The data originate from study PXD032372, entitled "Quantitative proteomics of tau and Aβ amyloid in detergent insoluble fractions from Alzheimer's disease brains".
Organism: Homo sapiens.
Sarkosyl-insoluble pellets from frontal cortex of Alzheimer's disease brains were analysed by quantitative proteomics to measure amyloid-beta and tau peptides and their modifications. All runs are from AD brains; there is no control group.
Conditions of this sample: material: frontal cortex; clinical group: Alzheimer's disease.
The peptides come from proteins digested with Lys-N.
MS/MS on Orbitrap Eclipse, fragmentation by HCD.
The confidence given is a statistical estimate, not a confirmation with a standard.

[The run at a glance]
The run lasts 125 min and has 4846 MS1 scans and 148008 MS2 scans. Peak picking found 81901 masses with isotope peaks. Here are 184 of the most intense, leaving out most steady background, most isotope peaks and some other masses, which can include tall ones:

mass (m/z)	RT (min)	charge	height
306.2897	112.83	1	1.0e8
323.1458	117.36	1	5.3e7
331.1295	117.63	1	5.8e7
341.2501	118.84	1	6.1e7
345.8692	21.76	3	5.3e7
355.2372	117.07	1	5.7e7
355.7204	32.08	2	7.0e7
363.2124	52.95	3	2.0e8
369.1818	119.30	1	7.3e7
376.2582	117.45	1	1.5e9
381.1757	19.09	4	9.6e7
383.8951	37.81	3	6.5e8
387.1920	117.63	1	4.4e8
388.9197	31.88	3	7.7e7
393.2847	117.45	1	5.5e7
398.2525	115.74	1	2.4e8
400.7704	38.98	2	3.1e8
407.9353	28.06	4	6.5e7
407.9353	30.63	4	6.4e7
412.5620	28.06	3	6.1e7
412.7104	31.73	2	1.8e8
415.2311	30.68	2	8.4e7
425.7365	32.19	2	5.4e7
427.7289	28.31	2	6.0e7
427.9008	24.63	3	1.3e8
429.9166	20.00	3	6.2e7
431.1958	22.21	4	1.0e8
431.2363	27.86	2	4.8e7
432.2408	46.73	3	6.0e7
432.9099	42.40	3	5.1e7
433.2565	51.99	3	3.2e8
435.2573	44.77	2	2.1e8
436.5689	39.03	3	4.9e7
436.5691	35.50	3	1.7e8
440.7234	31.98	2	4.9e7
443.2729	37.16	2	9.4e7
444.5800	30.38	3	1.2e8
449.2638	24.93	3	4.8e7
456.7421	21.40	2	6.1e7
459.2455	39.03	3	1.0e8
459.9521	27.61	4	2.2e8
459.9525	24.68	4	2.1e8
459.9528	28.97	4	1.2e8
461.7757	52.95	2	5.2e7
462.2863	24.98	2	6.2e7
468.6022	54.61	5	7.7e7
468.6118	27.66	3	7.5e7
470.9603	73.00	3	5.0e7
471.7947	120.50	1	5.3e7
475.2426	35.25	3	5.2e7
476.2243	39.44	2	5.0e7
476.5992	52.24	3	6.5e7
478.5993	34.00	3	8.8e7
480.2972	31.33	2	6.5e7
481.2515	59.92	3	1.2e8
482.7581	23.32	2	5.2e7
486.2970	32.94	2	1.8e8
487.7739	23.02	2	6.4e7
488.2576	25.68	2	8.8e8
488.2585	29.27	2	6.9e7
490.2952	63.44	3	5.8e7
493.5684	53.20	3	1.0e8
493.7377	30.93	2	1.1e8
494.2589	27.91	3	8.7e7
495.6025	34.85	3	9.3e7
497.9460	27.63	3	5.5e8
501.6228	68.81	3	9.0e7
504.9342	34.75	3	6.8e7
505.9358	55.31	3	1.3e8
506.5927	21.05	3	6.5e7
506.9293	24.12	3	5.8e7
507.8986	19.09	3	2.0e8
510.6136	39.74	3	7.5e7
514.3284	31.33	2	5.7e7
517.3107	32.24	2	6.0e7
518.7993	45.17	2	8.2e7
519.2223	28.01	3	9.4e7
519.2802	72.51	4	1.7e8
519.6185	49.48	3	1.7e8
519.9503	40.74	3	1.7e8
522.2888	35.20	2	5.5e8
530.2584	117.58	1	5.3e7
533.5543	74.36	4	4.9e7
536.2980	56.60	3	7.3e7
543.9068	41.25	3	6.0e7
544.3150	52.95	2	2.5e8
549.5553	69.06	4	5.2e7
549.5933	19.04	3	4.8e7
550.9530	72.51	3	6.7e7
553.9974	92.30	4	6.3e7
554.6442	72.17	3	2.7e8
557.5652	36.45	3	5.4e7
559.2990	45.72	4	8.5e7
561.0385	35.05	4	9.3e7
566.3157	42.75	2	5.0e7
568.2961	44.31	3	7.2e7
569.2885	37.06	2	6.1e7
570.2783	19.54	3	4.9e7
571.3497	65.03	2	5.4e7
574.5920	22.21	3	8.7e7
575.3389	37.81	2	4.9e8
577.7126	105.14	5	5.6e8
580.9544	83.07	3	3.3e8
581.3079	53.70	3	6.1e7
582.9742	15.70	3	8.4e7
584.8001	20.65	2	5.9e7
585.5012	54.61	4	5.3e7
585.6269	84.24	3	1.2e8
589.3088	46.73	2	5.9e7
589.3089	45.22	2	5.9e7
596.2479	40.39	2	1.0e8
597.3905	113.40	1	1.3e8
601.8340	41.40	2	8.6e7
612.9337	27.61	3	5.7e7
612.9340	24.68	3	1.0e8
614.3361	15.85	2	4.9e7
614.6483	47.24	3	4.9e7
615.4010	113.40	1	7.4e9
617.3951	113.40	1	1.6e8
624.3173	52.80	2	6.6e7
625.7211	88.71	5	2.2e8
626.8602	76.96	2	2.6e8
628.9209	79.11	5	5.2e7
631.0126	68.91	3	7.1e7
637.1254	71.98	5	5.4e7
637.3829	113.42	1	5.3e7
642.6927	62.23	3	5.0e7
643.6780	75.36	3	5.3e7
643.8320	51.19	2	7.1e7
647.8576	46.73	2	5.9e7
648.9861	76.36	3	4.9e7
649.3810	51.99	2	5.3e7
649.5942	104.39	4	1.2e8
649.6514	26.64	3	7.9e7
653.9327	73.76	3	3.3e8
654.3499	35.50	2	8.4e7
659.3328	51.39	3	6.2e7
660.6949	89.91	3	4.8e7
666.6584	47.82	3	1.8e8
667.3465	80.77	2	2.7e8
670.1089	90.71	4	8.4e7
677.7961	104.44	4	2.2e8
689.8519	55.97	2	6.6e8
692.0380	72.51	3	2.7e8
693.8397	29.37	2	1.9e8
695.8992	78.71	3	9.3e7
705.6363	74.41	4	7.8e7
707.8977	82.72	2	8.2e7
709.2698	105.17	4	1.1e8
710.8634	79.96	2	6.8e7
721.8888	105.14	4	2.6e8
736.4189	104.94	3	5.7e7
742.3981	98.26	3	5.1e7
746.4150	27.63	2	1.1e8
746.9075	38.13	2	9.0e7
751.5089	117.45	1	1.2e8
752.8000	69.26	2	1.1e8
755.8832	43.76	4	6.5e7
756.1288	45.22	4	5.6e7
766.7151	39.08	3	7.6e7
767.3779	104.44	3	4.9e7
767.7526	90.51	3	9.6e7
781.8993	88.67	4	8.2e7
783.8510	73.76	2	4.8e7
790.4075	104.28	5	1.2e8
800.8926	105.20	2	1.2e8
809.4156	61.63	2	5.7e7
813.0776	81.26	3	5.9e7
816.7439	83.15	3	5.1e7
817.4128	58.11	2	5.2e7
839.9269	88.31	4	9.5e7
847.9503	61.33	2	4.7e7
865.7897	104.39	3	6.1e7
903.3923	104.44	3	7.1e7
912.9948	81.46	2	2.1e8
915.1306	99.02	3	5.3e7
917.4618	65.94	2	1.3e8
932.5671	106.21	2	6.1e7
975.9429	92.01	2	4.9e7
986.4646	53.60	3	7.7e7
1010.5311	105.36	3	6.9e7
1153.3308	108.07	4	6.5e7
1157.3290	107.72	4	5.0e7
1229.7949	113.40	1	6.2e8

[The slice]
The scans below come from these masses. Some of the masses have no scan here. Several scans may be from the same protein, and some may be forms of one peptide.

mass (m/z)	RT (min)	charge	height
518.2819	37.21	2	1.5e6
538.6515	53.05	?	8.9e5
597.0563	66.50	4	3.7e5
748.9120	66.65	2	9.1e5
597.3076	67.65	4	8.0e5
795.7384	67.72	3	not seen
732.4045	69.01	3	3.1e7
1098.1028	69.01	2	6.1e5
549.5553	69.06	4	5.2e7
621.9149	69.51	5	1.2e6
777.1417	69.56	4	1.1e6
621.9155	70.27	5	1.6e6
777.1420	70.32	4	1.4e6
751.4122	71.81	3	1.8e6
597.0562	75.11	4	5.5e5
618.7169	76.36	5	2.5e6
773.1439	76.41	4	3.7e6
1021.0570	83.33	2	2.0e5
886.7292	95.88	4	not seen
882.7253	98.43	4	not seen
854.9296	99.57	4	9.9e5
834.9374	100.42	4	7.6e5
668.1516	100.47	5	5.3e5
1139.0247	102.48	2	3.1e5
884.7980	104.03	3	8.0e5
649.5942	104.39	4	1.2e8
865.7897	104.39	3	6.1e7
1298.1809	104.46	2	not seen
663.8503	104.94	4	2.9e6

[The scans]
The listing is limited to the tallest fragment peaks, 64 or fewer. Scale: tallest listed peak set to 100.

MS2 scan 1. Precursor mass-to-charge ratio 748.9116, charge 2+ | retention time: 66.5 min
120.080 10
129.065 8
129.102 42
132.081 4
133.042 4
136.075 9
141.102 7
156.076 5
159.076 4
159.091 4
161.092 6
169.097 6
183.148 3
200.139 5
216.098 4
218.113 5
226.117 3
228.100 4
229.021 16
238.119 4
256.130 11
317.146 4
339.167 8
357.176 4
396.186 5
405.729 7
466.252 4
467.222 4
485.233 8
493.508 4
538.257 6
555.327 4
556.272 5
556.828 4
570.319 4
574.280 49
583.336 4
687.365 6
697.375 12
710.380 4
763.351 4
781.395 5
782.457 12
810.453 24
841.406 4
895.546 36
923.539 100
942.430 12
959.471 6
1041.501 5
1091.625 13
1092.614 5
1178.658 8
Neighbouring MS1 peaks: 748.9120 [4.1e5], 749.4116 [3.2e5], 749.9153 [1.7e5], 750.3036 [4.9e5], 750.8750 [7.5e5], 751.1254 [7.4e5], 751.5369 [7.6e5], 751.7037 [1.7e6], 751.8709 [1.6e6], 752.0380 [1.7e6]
Annotated peaks: 129.065 int(GA) | 141.102 int(PA-CO) | 159.076 int(AS) | 161.092 y2 | 169.097 int(PA) | 218.113 y3 | 238.119 int(PAS-H2O) | 256.130 int(PAS) | 317.146 int(ASTG) | 357.176 int(PAST) | 405.729 b8++ | 485.233 int(PASTGA) | 556.272 y7-H2O | 574.280 y7 | 583.336 b6 | 687.365 y8 | 697.375 b7 | 782.457 a8 | 810.453 b8 | 895.546 a9 | 923.539 b9 | 1091.625 b11 | 1178.658 b12
Top hit: GRGALQNIIPASTGAA, probability 0.99

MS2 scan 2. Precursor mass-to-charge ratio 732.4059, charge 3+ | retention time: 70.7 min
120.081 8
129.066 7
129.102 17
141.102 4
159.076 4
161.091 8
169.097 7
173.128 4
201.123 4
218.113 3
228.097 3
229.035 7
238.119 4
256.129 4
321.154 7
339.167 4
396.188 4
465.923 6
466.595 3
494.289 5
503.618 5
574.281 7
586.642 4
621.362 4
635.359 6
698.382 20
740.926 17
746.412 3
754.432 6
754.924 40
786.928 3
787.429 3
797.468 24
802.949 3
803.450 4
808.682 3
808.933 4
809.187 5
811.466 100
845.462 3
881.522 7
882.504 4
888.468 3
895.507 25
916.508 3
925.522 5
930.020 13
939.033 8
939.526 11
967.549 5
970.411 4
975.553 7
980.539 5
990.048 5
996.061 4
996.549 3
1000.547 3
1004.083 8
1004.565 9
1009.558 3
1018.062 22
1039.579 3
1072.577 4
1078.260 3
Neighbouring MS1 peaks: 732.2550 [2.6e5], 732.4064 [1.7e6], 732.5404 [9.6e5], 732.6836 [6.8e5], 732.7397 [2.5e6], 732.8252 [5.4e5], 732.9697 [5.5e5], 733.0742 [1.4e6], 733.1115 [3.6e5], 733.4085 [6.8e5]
Against scan 1, the neutral mass is about 698.39 Da heavier. The peaks in common include scan 1's y2, y3 and y7. Moved by the same mass, divided by the ion's charge: scan 1's b8++ to 754.924 (b13++ here).
Annotated peaks: 129.066 int(GA) | 141.102 int(PA-CO) | 159.076 int(AS) | 161.091 y2 | 169.097 int(PA) | 218.113 y3 | 238.119 int(PAS-H2O) | 256.129 int(PAS) | 574.281 y7 | 698.382 b12++ | 746.412 b13-NH3++ | 754.924 b13++ | 802.949 b14-NH3++ | 803.450 b14-NH3++ 13C | 811.466 b14++ | 895.507 b16++ | 930.020 b17-H2O++ | 939.033 b17++ | 980.539 b18-H2O++ | 1018.062 b19++
Top hit: KLWRDGRGALQNIIPASTGAA, probability 0.90

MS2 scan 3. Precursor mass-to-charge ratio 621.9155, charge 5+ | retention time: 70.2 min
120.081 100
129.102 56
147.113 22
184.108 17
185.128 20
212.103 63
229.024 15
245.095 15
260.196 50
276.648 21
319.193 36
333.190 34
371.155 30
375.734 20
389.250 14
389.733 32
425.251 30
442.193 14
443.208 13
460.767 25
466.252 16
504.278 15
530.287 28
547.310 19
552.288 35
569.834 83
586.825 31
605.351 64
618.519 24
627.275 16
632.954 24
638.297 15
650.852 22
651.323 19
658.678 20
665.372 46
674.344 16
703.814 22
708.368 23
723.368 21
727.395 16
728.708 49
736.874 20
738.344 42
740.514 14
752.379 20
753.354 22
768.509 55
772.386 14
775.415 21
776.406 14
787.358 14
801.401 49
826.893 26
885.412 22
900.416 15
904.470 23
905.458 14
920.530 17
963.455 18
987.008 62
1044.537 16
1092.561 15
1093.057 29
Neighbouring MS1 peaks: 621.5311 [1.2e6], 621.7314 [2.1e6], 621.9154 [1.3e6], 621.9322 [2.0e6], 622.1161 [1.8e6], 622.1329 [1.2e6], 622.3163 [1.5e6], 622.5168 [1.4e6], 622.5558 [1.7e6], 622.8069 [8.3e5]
Annotated peaks: 120.081 Imm-F | 371.155 int(PSAD) | 442.193 int(PSADA) | 569.834 b11++ | 605.351 b12++ | 618.519 prec-NH3^5 | 632.954 y16+++ | 638.297 y11++ | 703.814 y12++ | 727.395 b14++ | 740.514 a7 | 753.354 y13++ | 768.509 b7 | 826.893 y14++ | 900.416 y15++
Top hit: KRVIISAPSADAPM[+15.9949]FVMGVNHEKYDNSL, probability 0.90
Apparently also in the isolation window: KC[+57.0215]SVIRDSLLQDGEFSM[+15.9949]DLRT, charge 4, m/z 622.31; its peaks: 389.250 y3 | 504.278 y4 | 738.344 y6 | 885.412 y7

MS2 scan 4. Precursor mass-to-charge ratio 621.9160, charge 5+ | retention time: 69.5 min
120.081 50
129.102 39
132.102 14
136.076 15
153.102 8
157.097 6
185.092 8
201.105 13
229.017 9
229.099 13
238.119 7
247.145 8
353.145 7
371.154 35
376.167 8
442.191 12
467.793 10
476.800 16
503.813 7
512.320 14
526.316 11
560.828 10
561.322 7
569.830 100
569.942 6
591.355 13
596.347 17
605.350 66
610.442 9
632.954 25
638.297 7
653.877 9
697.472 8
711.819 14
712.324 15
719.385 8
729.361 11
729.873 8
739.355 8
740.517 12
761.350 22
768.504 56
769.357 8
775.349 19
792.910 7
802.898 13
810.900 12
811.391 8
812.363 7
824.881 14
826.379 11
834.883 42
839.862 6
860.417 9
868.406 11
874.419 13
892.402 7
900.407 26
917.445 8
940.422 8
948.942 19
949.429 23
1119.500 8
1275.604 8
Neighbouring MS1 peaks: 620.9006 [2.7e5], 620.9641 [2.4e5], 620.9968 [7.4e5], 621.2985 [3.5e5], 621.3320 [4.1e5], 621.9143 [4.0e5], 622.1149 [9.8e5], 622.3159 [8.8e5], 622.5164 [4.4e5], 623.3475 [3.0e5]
Same precursor as scan 3. A modification may sit on another residue here, which would move the fragments between the two sites. Shared peaks include scan 3's b7, b11++, b12++, y11++, y15++ and y16+++.
Annotated peaks: 120.081 Imm-F | 129.102 int(GV-CO) | 132.102 y1 | 136.076 Imm-Y | 157.097 int(GV) | 185.092 int(PS) | 201.105 int(PM-CO) | 229.099 int(PM) | 247.145 int(FV) | 371.154 int(PSAD) | 376.167 int(PMF) | 442.191 int(PSADA) | 467.793 b9-H2O++ | 476.800 b9++ | 503.813 b10-NH3++ | 512.320 b10++ | 560.828 b11-H2O++ | 561.322 b11-NH3++ | 569.830 b11++ | 596.347 b12-H2O++ | 605.350 b12++ | 610.442 b5 | 632.954 y16+++ | 638.297 y11++ | 653.877 b13++ | 697.472 b6 | 711.819 y12++ | 712.324 y12++ 13C | 719.385 b14++ | 739.355 y6 | 740.517 a7 | 761.350 y13++ | 768.504 b7 | 826.379 y14-NH3++ | 834.883 y14++ | 868.406 y7 | 900.407 y15++ | 940.422 y16-NH3++ | 948.942 y16++ | 1119.500 y9 | 1275.604 y11
Top hit: KRVIISAPSADAPMFVM[+15.9949]GVNHEKYDNSL, probability 0.99

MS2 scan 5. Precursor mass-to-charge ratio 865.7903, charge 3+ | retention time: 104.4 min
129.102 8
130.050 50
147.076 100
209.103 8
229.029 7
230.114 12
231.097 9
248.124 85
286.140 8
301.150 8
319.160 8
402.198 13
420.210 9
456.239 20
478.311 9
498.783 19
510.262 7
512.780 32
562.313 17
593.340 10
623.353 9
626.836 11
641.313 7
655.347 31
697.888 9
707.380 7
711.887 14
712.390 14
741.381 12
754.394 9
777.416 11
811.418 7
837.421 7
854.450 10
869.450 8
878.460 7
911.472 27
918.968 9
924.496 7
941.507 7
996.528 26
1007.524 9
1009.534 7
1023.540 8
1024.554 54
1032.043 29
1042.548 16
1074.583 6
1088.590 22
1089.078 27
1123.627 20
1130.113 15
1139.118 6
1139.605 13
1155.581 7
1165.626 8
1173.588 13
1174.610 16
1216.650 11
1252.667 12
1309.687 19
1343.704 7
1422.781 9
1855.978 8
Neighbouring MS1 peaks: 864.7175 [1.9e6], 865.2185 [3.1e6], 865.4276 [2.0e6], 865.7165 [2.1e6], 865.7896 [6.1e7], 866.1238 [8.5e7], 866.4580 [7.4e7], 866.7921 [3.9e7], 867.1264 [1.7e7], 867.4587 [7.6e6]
Annotated peaks: 130.050 y1-NH3 | 147.076 y1 | 209.103 int(HA) | 230.114 y2-H2O | 231.097 y2-NH3 | 248.124 y2 | 286.140 int(VEG) | 301.150 y3-H2O | 319.160 y3 | 402.198 y4-H2O | 420.210 y4 | 456.239 b8++ | 478.311 b4 | 512.780 b9++ | 562.313 b10++ | 593.340 b5 | 626.836 b11++ | 655.347 b12++ | 707.380 b6 | 711.887 b13++ | 712.390 b13++ 13C | 741.381 y7 | 777.416 b14++ | 837.421 b7-NH3 | 854.450 b7 | 869.450 b16-H2O++ | 878.460 b16++ | 911.472 b8 | 941.507 y9 | 996.528 b18++ | 1007.524 b9-NH3 | 1023.540 b19-NH3++ | 1024.554 b9 | 1032.043 b19++ | 1042.548 y10 | 1088.590 b20++ | 1123.627 b10 | 1130.113 b21-H2O++ | 1139.118 b21++ | 1155.581 y11-H2O | 1165.626 b22-H2O++ | 1173.588 y11 | 1174.610 b22++ | 1216.650 b23-NH3++ | 1252.667 b11 | 1309.687 b12 | 1343.704 y13 | 1422.781 b13
Top hit: KVIHDNFGIVEGLMTTVHAITATQ, probability 0.99

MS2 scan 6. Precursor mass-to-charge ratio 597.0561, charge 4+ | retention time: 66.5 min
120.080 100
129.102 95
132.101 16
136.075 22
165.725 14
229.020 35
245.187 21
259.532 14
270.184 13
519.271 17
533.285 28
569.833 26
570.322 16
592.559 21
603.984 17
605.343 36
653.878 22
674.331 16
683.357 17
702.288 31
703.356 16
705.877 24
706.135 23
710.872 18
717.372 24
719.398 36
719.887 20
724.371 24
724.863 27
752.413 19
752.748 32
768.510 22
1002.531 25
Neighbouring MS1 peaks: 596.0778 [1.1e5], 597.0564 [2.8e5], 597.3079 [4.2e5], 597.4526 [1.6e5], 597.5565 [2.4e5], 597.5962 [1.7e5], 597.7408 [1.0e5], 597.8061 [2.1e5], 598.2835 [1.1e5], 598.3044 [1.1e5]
Compared with scan 4, this peptide measures about 720.35 Da lighter. Shared peaks include scan 4's b7, b11++, b13++ and b14++.
Annotated peaks: 120.080 Imm-F | 569.833 b11++ | 592.559 prec-H2O++++ | 653.878 b13++ | 702.288 y6 | 719.398 b14++ | 768.510 b7
Top hit: KRVIISAPSADAPMFVM[+15.9949]GVNHE, probability 0.90

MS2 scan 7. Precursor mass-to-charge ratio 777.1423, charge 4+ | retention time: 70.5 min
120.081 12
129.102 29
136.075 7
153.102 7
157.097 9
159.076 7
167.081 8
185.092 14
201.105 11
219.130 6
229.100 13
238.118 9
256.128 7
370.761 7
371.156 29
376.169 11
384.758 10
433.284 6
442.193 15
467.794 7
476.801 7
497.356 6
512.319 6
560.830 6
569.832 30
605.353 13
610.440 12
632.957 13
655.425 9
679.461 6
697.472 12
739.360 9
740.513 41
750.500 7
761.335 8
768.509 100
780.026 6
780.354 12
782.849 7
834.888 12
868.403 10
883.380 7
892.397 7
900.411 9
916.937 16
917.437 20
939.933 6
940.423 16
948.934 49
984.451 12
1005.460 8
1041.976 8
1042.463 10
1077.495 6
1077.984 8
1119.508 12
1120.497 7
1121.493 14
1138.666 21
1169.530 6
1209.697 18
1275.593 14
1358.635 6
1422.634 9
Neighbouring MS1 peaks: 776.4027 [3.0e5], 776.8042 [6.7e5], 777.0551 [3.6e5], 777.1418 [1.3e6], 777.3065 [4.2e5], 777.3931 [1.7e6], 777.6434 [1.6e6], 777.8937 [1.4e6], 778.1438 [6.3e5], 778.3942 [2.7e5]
Same neutral mass as scan 3, in a different charge state and at about the same time. A modification may sit on another residue here, which would move the fragments between the two sites. Recurring here: that scan's b7, b11++, b12++, y15++ and y16+++.
Annotated peaks: 120.081 Imm-F | 129.102 int(GV-CO) | 136.075 Imm-Y | 157.097 int(GV) | 159.076 int(SA) | 167.081 int(PS-H2O) | 185.092 int(PS) | 201.105 int(PM-CO) | 219.130 y2 | 229.100 int(PM) | 238.118 int(SAP-H2O) | 256.128 int(SAP) | 371.156 int(PSAD) | 376.169 int(PMF) | 384.758 b7++ | 433.284 b8++ | 442.193 int(PSADA) | 467.794 b9-H2O++ | 476.801 b9++ | 497.356 b4 | 512.319 b10++ | 560.830 b11-H2O++ | 569.832 b11++ | 605.353 b12++ | 610.440 b5 | 632.957 y16+++ | 679.461 b6-H2O | 697.472 b6 | 739.360 y6 | 740.513 a7 | 750.500 b7-H2O | 768.509 b7 | 780.026 y21+++ | 780.354 y21+++ 13C | 834.888 y14++ | 868.403 y7 | 900.411 y15++ | 916.937 y16-CH4SO++ | 917.437 y16-CH4SO++ 13C | 939.933 y16-H2O++ | 940.423 y16-NH3++ | 948.934 y16++ | 984.451 y17++ | 1005.460 y8 | 1041.976 y18++ | 1077.495 y19++ | 1119.508 y9 | 1138.666 b11 | 1169.530 y21++ | 1209.697 b12 | 1275.593 y11 | 1358.635 y12-CH4SO | 1422.634 y12
Top hit: KRVIISAPSADAPMFVM[+15.9949]GVNHEKYDNSL, probability 0.98

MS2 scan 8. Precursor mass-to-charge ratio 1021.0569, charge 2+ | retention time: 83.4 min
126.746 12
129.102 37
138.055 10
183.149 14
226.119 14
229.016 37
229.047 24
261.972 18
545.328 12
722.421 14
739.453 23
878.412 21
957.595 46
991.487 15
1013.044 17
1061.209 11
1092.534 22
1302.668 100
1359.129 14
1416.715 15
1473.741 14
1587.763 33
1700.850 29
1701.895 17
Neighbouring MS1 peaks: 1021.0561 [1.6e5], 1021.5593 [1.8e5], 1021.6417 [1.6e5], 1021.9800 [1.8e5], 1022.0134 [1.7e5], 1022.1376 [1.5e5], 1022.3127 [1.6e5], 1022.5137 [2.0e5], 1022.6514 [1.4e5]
Annotated peaks: 722.421 b7-NH3 | 739.453 b7 | 878.412 y7 | 991.487 y8 | 1092.534 y9 | 1302.668 y11 | 1416.715 y12 | 1473.741 y13 | 1587.763 y14 | 1700.850 y15
Top hit: KLVINGNPITIFQERDPS, probability 0.90

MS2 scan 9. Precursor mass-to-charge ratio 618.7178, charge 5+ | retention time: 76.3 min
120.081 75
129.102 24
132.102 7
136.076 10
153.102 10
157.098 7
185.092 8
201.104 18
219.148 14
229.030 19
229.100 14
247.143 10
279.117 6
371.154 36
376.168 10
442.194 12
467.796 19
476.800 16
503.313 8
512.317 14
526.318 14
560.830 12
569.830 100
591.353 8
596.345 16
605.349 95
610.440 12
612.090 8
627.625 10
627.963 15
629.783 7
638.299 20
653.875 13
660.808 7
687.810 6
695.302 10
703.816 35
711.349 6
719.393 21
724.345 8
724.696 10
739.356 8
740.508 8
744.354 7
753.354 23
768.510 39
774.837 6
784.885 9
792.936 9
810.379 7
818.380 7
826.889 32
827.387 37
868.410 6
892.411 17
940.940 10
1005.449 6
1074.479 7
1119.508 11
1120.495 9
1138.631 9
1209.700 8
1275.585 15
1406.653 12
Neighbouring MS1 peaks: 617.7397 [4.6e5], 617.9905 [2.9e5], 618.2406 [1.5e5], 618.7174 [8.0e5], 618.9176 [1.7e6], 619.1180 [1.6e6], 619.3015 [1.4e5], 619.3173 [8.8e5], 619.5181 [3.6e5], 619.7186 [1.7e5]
Relative to scan 7, the neutral mass is about 15.99 Da lighter. Recurring here: that scan's b11++, b12, b12++, y6, y7, y8, y9 and y11. Moved by the same mass, divided by the ion's charge: that scan's y12 to 1406.653, y14++ to 826.889, y15++ to 892.411, y16++ to 940.940, y16+++ to 627.625.
Annotated peaks: 120.081 Imm-F | 129.102 int(GV-CO) | 132.102 y1 | 136.076 Imm-Y | 157.098 int(GV) | 185.092 int(PS) | 201.104 int(PM-CO) | 219.148 int(FV-CO) | 229.100 int(PM) | 247.143 int(FV) | 279.117 int(MF) | 371.154 int(PSAD) | 376.168 int(PMF) | 442.194 int(PSADA) | 467.796 b9-H2O++ | 476.800 b9++ | 503.313 b10-H2O++ | 512.317 b10++ | 560.830 b11-H2O++ | 569.830 b11++ | 596.345 b12-H2O++ | 605.349 b12++ | 610.440 b5 | 627.625 y16+++ | 627.963 y16+++ 13C | 629.783 y11-NH3++ | 638.299 y11++ | 653.875 b13++ | 695.302 y12-NH3++ | 703.816 y12++ | 719.393 b14++ | 739.356 y6 | 740.508 a7 | 744.354 y13-H2O++ | 753.354 y13++ | 768.510 b7 | 792.936 b15++ | 818.380 y14-NH3++ | 826.889 y14++ | 827.387 y23+++ | 868.410 y7 | 892.411 y15++ | 940.940 y16++ | 1005.449 y8 | 1119.508 y9 | 1209.700 b12 | 1275.585 y11 | 1406.653 y12
Top hit: KRVIISAPSADAPMFVMGVNHEKYDNSL, probability 0.99

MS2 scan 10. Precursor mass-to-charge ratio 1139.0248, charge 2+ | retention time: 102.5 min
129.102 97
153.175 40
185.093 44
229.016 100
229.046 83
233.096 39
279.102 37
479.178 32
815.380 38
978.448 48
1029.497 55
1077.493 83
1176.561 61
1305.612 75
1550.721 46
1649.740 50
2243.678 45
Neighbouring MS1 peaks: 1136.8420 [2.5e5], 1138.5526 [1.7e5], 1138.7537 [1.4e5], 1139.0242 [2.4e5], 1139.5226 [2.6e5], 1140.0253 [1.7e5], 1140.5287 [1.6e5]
Annotated peaks: 279.102 y2 | 815.380 b8 | 978.448 b9 | 1077.493 b10 | 1176.561 b11 | 1305.612 b12 | 1550.721 b15
Top hit: KWGDAGAEYVVESTGVFTTME, probability 0.90

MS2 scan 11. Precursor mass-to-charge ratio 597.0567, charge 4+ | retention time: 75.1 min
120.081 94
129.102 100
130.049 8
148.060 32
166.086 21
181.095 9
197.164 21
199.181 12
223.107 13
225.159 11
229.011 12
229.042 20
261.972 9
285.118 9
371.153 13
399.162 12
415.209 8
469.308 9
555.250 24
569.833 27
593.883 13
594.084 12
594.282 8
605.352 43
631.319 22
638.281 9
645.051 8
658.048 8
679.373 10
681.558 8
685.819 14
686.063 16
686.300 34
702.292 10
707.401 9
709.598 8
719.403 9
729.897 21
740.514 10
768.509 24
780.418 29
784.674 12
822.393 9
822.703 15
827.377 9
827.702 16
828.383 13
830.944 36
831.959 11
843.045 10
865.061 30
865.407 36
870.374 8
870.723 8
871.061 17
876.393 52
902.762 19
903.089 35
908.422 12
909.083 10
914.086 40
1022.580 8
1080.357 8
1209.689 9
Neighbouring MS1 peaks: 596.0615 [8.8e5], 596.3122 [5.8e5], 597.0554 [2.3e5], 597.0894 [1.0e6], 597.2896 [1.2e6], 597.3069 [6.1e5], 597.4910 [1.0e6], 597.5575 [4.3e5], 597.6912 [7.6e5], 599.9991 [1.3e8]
Same precursor as scan 6, but 9 min later. The peaks in common include that scan's b7, b11++, b14++ and y6.
Annotated peaks: 120.081 Imm-F | 130.049 y1-H2O | 148.060 y1 | 285.118 y2 | 371.153 int(PSAD) | 399.162 y3 | 555.250 y5 | 569.833 b11++ | 605.352 b12++ | 702.292 y6 | 719.403 b14++ | 740.514 a7 | 768.509 b7 | 1209.689 b12
Top hit: KRVIISAPSADAPMFVM[+15.9949]GVNHE, probability 0.65; KRVIISAPSADAPM[+15.9949]FVMGVNHE, probability 0.25
Too few site-determining ions to place the modification firmly.

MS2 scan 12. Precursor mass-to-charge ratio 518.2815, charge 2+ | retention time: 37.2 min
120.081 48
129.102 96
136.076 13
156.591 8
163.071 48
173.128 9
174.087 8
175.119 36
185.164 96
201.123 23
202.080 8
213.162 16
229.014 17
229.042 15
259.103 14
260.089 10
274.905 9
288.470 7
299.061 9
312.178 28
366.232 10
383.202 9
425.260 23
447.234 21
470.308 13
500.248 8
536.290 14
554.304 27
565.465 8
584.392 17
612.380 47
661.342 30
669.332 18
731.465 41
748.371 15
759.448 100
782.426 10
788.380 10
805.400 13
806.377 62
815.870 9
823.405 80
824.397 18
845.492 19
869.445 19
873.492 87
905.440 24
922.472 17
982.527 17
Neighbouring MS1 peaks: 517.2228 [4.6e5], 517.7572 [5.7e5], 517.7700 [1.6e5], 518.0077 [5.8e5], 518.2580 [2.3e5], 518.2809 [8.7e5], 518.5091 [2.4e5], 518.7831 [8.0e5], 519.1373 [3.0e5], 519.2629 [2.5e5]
Annotated peaks: 120.081 Imm-F | 163.071 y2 | 173.128 int(VT-CO) | 174.087 int(NS-CO) | 185.164 a2 | 201.123 int(VT) | 202.080 int(NS) | 213.162 b2 | 259.103 y3-H2O | 260.089 y3-NH3 | 470.308 b4 | 612.380 b6 | 759.448 b7 | 805.400 y8-H2O | 806.377 y8-NH3 | 823.405 y8 | 845.492 a8 | 873.492 b8 | 905.440 y9-NH3 | 922.472 y9
Top hit: LVTRAAFNSG, probability 0.99

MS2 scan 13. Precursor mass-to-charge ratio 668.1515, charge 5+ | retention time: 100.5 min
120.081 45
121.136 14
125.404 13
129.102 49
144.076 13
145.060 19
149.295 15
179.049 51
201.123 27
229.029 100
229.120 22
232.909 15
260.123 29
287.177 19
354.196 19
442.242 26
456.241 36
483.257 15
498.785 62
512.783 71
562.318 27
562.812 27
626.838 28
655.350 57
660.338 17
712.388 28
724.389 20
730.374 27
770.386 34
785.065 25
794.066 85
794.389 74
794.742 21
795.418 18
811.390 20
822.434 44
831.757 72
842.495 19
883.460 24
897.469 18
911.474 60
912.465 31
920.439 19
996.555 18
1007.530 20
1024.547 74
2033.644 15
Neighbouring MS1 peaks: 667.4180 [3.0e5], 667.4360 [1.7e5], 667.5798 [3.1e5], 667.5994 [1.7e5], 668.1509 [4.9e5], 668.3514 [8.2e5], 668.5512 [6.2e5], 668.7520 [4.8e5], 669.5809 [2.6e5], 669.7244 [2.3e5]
Compared with scan 5, the neutral mass is about 741.37 Da heavier. Recurring here: that scan's b8, b8++, b9, b9++, b10++, b11++ and b12++.
Annotated peaks: 120.081 Imm-F | 145.060 y2-H2O | 260.123 y3 | 354.196 b6++ | 456.241 b8++ | 512.783 b9++ | 562.318 b10++ | 626.838 b11++ | 655.350 b12++ | 883.460 y18-H2O++ | 911.474 b8 | 1007.530 b28+++ | 1024.547 b9
Top hit: KVIHDNFGIVEGLMTTVHAITATQKTVDGPSG, probability 0.90

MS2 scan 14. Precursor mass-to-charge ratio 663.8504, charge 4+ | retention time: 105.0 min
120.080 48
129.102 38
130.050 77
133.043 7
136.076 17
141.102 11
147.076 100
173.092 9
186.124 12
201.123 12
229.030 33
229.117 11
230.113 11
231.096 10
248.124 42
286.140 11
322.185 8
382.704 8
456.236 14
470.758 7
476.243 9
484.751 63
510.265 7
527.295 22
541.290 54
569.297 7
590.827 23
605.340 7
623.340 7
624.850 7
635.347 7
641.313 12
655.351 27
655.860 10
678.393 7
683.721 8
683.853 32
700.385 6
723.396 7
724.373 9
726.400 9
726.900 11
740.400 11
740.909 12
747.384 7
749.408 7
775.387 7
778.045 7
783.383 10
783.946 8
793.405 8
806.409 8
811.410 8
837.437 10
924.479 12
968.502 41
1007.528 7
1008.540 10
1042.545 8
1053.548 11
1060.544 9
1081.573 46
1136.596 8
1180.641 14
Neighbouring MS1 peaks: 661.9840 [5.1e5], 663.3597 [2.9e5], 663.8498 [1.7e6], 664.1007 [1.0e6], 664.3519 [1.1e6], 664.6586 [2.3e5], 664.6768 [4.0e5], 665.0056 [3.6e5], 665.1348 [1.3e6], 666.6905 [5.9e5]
Annotated peaks: 120.080 Imm-F | 130.050 y1-NH3 | 147.076 y1 | 173.092 int(TA) | 186.124 b1 | 201.123 int(TV) | 229.117 int(VE) | 230.113 y2-H2O | 231.096 y2-NH3 | 248.124 y2 | 286.140 int(VEG) | 322.185 int(HAI) | 382.704 b6++ | 456.236 b7++ | 476.243 b8-NH3++ | 484.751 b8++ | 541.290 b9++ | 590.827 b10++ | 655.351 b11++ | 683.853 b12++ | 724.373 y7-NH3 | 740.400 b13++ | 747.384 b6-NH3 | 924.479 y9-NH3 | 968.502 b8 | 1042.545 y10 | 1060.544 b19++ | 1081.573 b9 | 1180.641 b10
Top hit: [+57.0215]-KVIHDNFGIVEGLMTTVHAITATQ, probability 0.40; KVIH[+57.0215]DNFGIVEGLMTTVHAITATQ, probability 0.30; KVIHD[+57.0215]NFGIVEGLMTTVHAITATQ, probability 0.10
Too few site-determining ions to place the modification firmly.

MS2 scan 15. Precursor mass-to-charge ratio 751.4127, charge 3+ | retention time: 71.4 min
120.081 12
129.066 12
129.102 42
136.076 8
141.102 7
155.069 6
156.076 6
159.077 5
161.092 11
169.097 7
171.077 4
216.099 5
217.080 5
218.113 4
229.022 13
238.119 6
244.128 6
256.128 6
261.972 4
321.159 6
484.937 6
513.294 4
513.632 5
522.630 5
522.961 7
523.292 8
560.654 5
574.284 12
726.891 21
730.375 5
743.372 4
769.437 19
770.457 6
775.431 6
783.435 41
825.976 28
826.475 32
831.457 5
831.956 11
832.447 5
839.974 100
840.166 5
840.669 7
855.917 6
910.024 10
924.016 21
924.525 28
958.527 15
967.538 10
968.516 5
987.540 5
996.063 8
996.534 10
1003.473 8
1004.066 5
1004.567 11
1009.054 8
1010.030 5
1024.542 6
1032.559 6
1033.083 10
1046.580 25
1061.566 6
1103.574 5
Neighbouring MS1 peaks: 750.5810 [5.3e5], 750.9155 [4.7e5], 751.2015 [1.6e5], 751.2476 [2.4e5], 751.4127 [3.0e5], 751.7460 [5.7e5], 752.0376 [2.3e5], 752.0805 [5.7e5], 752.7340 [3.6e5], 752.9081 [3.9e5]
Relative to scan 2, the neutral mass is about 57.02 Da heavier. Shared peaks include scan 2's y2, y3 and y7. Moved by the same mass, divided by the ion's charge: scan 2's b12++ to 726.891 (b13++ here), b13++ to 783.435 (b14++ here), b14++ to 839.974 (b15++ here), b16++ to 924.016 (b17++ here), b17++ to 967.538 (b18++ here).
Annotated peaks: 129.066 int(GA) | 141.102 b3-H2O++ | 159.077 int(AS) | 161.092 y2 | 169.097 b2-NH3 | 218.113 y3 | 238.119 int(PAS-H2O) | 256.128 int(PAS) | 574.284 y7 | 726.891 b13++ | 783.435 b14++ | 831.457 b15-NH3++ | 839.974 b15++ | 924.016 b17++ | 924.525 b17++ 13C | 958.527 b18-H2O++ | 967.538 b18++ | 968.516 y19-H2O++ | 1009.054 b19-H2O++ | 1024.542 y11-H2O | 1046.580 b20++
Top hit: GKLWRDGRGALQNIIPASTGAA, probability 0.75; KLWRD[+57.0215]GRGALQNIIPASTGAA, probability 0.05

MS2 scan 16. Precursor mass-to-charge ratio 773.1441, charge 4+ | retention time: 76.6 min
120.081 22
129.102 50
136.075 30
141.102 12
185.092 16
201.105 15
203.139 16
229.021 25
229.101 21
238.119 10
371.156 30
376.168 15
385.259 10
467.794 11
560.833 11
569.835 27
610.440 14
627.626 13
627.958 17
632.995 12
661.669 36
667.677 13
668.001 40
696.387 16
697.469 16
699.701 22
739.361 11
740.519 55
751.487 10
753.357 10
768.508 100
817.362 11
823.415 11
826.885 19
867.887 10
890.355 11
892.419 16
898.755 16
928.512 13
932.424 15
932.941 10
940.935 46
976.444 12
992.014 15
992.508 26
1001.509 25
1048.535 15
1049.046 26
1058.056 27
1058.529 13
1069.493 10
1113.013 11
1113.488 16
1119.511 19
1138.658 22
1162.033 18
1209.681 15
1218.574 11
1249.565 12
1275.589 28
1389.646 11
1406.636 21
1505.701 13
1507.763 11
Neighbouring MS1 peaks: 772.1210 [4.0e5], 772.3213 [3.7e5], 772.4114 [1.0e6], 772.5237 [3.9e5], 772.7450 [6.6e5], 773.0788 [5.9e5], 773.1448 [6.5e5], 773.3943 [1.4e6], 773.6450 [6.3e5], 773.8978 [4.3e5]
Same neutral mass as scan 9, in a different charge state and at about the same time. Shared peaks include scan 9's y9, y11, y12, y13++, y14++, y15++, y16++ and y16+++.
Annotated peaks: 120.081 Imm-F | 136.075 Imm-Y | 185.092 int(PS) | 201.105 int(PM-CO) | 229.101 int(PM) | 371.156 int(PSAD) | 376.168 int(PMF) | 467.794 b9-H2O++ | 560.833 b11-H2O++ | 569.835 b11++ | 610.440 b5 | 627.626 y16+++ | 627.958 y16+++ 13C | 697.469 b6 | 739.361 y6 | 751.487 b7-NH3 | 753.357 y13++ | 768.508 b7 | 826.885 y14++ | 892.419 y15++ | 932.424 y16-NH3++ | 940.935 y16++ | 976.444 y17++ | 1069.493 y19++ | 1113.013 y20++ | 1119.511 y9 | 1138.658 b11 | 1209.681 b12 | 1218.574 y10 | 1275.589 y11 | 1406.636 y12 | 1505.701 y13
Top hit: KRVIISAPSADAPMFVMGVNHEKYDNSL, probability 0.99

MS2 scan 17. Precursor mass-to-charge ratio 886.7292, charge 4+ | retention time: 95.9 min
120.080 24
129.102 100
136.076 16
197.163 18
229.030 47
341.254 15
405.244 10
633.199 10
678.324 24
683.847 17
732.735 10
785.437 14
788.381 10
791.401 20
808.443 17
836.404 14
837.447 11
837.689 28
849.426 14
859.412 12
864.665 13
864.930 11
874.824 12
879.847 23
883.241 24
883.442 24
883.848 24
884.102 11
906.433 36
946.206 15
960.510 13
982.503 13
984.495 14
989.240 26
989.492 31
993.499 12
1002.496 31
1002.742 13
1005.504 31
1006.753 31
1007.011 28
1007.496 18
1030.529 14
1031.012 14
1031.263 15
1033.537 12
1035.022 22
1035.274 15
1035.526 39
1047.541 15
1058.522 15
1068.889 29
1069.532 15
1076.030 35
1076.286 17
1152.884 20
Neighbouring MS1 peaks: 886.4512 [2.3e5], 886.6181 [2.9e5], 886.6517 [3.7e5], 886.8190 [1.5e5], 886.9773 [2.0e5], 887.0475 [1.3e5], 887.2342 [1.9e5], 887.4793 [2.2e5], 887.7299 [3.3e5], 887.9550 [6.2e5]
Annotated peaks: 120.080 Imm-F | 341.254 b3 | 678.324 y5 | 791.401 y6 | 808.443 b15++ | 906.433 y7 | 1005.504 y8
Top hit: KVIPELNGKLTGM[+15.9949]AFRVPTANVSVVDLTC[+57.0215]RLE, probability 0.60

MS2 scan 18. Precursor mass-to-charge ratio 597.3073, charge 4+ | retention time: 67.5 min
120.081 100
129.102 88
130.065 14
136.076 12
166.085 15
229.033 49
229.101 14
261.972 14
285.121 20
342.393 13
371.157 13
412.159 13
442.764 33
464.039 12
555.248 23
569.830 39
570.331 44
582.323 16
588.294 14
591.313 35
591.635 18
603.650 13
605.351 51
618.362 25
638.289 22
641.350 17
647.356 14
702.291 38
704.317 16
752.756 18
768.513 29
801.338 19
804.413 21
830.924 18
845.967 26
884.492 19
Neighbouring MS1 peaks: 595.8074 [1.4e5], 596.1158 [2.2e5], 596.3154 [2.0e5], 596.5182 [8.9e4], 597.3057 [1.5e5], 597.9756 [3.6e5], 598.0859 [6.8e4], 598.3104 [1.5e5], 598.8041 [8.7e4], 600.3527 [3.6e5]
Annotated peaks: 120.081 Imm-F | 285.121 y2 | 371.157 int(PSAD) | 555.248 y5 | 569.830 b11++ | 570.331 b11++ 13C | 605.351 b12++ | 638.289 y6-CH4SO | 702.291 y6 | 768.513 b7
Top hit: KRVIISAPSADAPMFVM[+15.9949]GVNHE as its M+1 isotope, probability 0.90

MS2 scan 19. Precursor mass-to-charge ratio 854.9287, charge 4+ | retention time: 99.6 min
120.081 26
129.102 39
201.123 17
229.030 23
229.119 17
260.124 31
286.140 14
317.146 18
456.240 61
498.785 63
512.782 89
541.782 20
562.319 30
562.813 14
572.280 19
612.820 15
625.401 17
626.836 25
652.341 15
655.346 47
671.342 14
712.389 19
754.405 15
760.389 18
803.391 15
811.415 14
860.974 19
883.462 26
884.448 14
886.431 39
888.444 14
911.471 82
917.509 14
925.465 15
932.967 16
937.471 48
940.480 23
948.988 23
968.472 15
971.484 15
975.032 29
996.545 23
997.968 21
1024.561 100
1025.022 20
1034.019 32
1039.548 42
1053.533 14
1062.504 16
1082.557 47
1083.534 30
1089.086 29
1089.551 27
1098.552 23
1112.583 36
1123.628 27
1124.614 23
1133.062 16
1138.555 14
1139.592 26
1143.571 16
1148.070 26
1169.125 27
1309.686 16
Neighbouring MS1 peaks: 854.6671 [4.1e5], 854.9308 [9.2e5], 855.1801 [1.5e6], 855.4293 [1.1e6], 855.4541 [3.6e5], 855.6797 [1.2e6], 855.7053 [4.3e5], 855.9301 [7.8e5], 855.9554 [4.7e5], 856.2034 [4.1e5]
Compared with scan 13, this peptide measures about 79.96 Da heavier. Recurring here: that scan's b8, b8++, b9, b9++, b10++, b11++, b12++ and y3.
Annotated peaks: 120.081 Imm-F | 201.123 int(TV) | 229.119 int(VE) | 260.124 y3 | 286.140 int(VEG) | 317.146 y4 | 456.240 b8++ | 512.782 b9++ | 562.319 b10++ | 572.280 y12-H3PO4++ | 626.836 b11++ | 655.346 b12++ | 760.389 y8 | 883.462 y18-H3PO4++ | 886.431 b24+++ | 888.444 y9 | 911.471 b8 | 948.988 y19-H3PO4++ | 971.484 y10-H3PO4 | 997.968 y19++ | 1024.561 b9 | 1034.019 y21-H3PO4++ | 1098.552 y22-H3PO4++ | 1123.628 b10 | 1143.571 y12-H3PO4 | 1148.070 y23-H3PO4++ | 1309.686 b12
Top hit: KVIHDNFGIVEGLMTTVHAITAT[+79.9663]QKTVDGPSG, probability 0.60; KVIHDNFGIVEGLMTTVHAIT[+79.9663]ATQKTVDGPSG, probability 0.20
Too few site-determining ions to place the modification firmly.

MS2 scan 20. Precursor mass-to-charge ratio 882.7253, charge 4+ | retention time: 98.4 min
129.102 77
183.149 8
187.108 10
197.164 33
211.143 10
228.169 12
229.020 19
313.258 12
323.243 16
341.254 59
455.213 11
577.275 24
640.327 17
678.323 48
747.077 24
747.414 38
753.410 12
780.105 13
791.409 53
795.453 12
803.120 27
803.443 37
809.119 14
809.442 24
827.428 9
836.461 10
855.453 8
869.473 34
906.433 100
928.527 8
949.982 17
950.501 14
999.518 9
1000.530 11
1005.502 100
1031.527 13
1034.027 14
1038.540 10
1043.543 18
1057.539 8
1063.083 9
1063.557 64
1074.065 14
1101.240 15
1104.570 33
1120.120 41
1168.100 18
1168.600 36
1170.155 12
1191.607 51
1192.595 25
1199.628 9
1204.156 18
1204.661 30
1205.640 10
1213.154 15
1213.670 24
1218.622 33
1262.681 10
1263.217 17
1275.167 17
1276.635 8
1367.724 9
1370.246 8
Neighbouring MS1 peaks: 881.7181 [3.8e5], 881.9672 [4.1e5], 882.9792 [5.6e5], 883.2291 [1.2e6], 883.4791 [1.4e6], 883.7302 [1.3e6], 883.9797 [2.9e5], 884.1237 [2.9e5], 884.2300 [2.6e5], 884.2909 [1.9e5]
Annotated peaks: 187.108 int(VS) | 211.143 b2-NH3 | 228.169 b2 | 313.258 a3 | 323.243 b3-H2O | 341.254 b3 | 577.275 y4 | 678.323 y5 | 791.409 y6 | 906.433 y7 | 1005.502 y8 | 1038.540 y18++ | 1074.065 y19++ | 1104.570 y9 | 1168.100 y21++ | 1168.600 y21++ 13C | 1191.607 y10 | 1204.156 b23-NH3++ | 1204.661 b23-NH3++ 13C | 1218.622 y22++ | 1275.167 y23++ | 1367.724 y25++
Top hit: KVIPELNGKLTGMAFRVPTANVSVVDLTC[+57.0215]RLE, probability 0.90

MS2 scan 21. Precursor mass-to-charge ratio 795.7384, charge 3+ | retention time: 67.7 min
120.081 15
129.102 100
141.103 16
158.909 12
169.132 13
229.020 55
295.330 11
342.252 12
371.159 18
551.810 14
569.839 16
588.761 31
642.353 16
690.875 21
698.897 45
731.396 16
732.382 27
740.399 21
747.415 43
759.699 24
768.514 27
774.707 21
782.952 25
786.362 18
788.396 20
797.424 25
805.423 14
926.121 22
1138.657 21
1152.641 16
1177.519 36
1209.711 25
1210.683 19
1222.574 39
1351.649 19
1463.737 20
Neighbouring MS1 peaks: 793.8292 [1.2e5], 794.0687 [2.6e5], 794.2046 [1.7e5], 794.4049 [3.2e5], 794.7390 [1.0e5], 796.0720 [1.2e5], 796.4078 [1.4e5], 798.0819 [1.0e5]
Annotated peaks: 120.081 Imm-F | 569.839 b11++ | 588.761 y10++ | 768.514 b7 | 1138.657 b11 | 1209.711 b12
Top hit: KRVIISAPSADAPMFVM[+15.9949]GVNHE, probability 0.30; KRVIISAPSADAPM[+15.9949]FVMGVNHE, probability 0.25
Too few site-determining ions to place the modification firmly.

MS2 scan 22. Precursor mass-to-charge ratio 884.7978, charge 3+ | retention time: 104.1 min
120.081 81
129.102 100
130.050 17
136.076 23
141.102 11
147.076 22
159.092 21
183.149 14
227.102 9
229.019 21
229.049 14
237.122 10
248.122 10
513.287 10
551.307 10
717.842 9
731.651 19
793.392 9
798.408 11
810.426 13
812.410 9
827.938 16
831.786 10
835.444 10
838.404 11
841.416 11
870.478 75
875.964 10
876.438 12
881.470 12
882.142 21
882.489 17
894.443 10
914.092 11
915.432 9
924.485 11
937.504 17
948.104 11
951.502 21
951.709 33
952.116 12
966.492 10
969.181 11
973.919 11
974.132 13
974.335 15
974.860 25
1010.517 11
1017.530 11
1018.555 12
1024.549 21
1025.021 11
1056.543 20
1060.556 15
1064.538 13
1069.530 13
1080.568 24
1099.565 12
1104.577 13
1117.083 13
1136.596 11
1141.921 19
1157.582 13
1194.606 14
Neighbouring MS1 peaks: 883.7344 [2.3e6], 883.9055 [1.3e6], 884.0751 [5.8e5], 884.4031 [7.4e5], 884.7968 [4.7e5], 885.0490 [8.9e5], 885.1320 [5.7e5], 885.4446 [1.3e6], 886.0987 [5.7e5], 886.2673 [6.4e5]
Annotated peaks: 120.081 Imm-F | 130.050 y1-NH3 | 147.076 y1 | 248.122 y2 | 798.408 y7 | 827.938 b15++ | 894.443 b8-NH3 | 1024.549 b9 | 1025.021 b18++ | 1060.556 b19++ | 1099.565 y10 | 1117.083 b20++ | 1194.606 b22-NH3++
Top hit: KVIHDNFGIVEGLMTTVH[+57.0215]AITATQ, probability 0.40

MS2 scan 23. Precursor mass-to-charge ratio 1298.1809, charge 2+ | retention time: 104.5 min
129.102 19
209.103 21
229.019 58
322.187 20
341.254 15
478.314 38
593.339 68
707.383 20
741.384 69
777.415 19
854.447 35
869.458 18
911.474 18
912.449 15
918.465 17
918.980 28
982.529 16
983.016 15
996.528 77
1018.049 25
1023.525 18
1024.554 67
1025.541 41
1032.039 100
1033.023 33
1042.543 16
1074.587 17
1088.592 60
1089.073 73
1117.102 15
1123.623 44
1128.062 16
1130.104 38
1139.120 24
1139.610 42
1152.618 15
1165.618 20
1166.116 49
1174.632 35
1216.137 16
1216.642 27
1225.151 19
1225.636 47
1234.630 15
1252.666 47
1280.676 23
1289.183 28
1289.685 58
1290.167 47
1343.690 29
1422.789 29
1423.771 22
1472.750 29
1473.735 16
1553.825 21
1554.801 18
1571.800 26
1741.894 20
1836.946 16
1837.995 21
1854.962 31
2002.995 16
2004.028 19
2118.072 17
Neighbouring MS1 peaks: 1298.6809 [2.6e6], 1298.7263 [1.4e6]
The same neutral mass as scan 5, at another charge and at about the same time. Recurring here: that scan's b18++, b19++, b20++, b21++, b22++, y7, y10 and y13.
Annotated peaks: 209.103 int(HA) | 322.187 int(HAI) | 341.254 b3 | 478.314 b4 | 593.339 b5 | 707.383 b6 | 741.384 y7 | 777.415 b14++ | 854.447 b7 | 869.458 b16-H2O++ | 911.474 b8 | 918.980 b17-H2O++ | 996.528 b18++ | 1023.525 b19-NH3++ | 1024.554 b9 | 1025.541 y10-NH3 | 1032.039 b19++ | 1042.543 y10 | 1088.592 b20++ | 1123.623 b10 | 1128.062 y21++ | 1130.104 b21-H2O++ | 1139.120 b21++ | 1165.618 b22-H2O++ | 1166.116 b22-NH3++ | 1174.632 b22++ | 1216.137 b23-H2O++ | 1216.642 b23-NH3++ | 1225.151 b23++ | 1225.636 y23-NH3++ | 1252.666 b11 | 1289.183 prec-H2O++ | 1289.685 prec-NH3++ | 1343.690 y13 | 1422.789 b13 | 1472.750 y14 | 1553.825 b14 | 1554.801 y15-NH3 | 1571.800 y15 | 1741.894 y17 | 1836.946 b17-H2O | 1854.962 b17 | 2002.995 y19 | 2118.072 y20
Top hit: KVIHDNFGIVEGLMTTVHAITATQ, probability 0.99

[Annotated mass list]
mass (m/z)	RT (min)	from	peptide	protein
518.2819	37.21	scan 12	LVTRAAFNSG	GAPDH
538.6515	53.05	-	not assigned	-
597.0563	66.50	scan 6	KRVIISAPSADAPMFVM[+15.9949]GVNHE	GAPDH
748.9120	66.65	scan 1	GRGALQNIIPASTGAA	GAPDH
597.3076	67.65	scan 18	KRVIISAPSADAPMFVM[+15.9949]GVNHE as its M+1 isotope	GAPDH
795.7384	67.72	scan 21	KRVIISAPSADAPMFVM[+15.9949]GVNHE (only a guess)	GAPDH, if the peptide is right
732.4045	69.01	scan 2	KLWRDGRGALQNIIPASTGAA	GAPDH
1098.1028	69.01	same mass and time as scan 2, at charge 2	KLWRDGRGALQNIIPASTGAA	GAPDH
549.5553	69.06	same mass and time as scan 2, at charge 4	KLWRDGRGALQNIIPASTGAA	GAPDH
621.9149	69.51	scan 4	KRVIISAPSADAPMFVM[+15.9949]GVNHEKYDNSL	GAPDH
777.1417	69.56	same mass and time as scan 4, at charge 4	KRVIISAPSADAPMFVM[+15.9949]GVNHEKYDNSL	GAPDH
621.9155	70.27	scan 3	KRVIISAPSADAPM[+15.9949]FVMGVNHEKYDNSL	GAPDH
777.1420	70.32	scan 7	KRVIISAPSADAPMFVM[+15.9949]GVNHEKYDNSL	GAPDH
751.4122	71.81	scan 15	GKLWRDGRGALQNIIPASTGAA (uncertain)	-
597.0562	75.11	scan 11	KRVIISAPSADAPMFVM[+15.9949]GVNHE (site uncertain)	GAPDH
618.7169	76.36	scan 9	KRVIISAPSADAPMFVMGVNHEKYDNSL	GAPDH
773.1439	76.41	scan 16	KRVIISAPSADAPMFVMGVNHEKYDNSL	GAPDH
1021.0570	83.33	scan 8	KLVINGNPITIFQERDPS	GAPDH
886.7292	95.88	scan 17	KVIPELNGKLTGM[+15.9949]AFRVPTANVSVVDLTC[+57.0215]RLE (uncertain)	GAPDH, if the peptide is right
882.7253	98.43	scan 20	KVIPELNGKLTGMAFRVPTANVSVVDLTC[+57.0215]RLE	GAPDH
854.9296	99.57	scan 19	KVIHDNFGIVEGLMTTVHAITAT[+79.9663]QKTVDGPSG (uncertain)	GAPDH, if the peptide is right
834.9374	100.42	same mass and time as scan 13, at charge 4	KVIHDNFGIVEGLMTTVHAITATQKTVDGPSG	GAPDH
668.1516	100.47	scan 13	KVIHDNFGIVEGLMTTVHAITATQKTVDGPSG	GAPDH
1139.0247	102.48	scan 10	KWGDAGAEYVVESTGVFTTME	GAPDH
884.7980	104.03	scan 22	KVIHDNFGIVEGLMTTVH[+57.0215]AITATQ (only a guess)	GAPDH, if the peptide is right
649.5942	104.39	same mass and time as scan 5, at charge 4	KVIHDNFGIVEGLMTTVHAITATQ	GAPDH
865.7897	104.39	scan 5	KVIHDNFGIVEGLMTTVHAITATQ	GAPDH
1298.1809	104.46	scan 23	KVIHDNFGIVEGLMTTVHAITATQ	GAPDH
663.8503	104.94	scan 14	[+57.0215]-KVIHDNFGIVEGLMTTVHAITATQ (only a guess)	GAPDH, if the peptide is right

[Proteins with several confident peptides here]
- Scans 1, 2, 3, 4, 5, 6, 7, 8, 9, 10, 11, 12, 13, 16, 18, 20 and 23: 10 peptides of Glyceraldehyde-3-phosphate dehydrogenase (GAPDH, P04406). These scans cover residues 17-26, 66-83, 86-106, 117-144, 162-214 and 219-250 of its 335 residues. Scans 14, 17, 19, 21 and 22 may belong here too.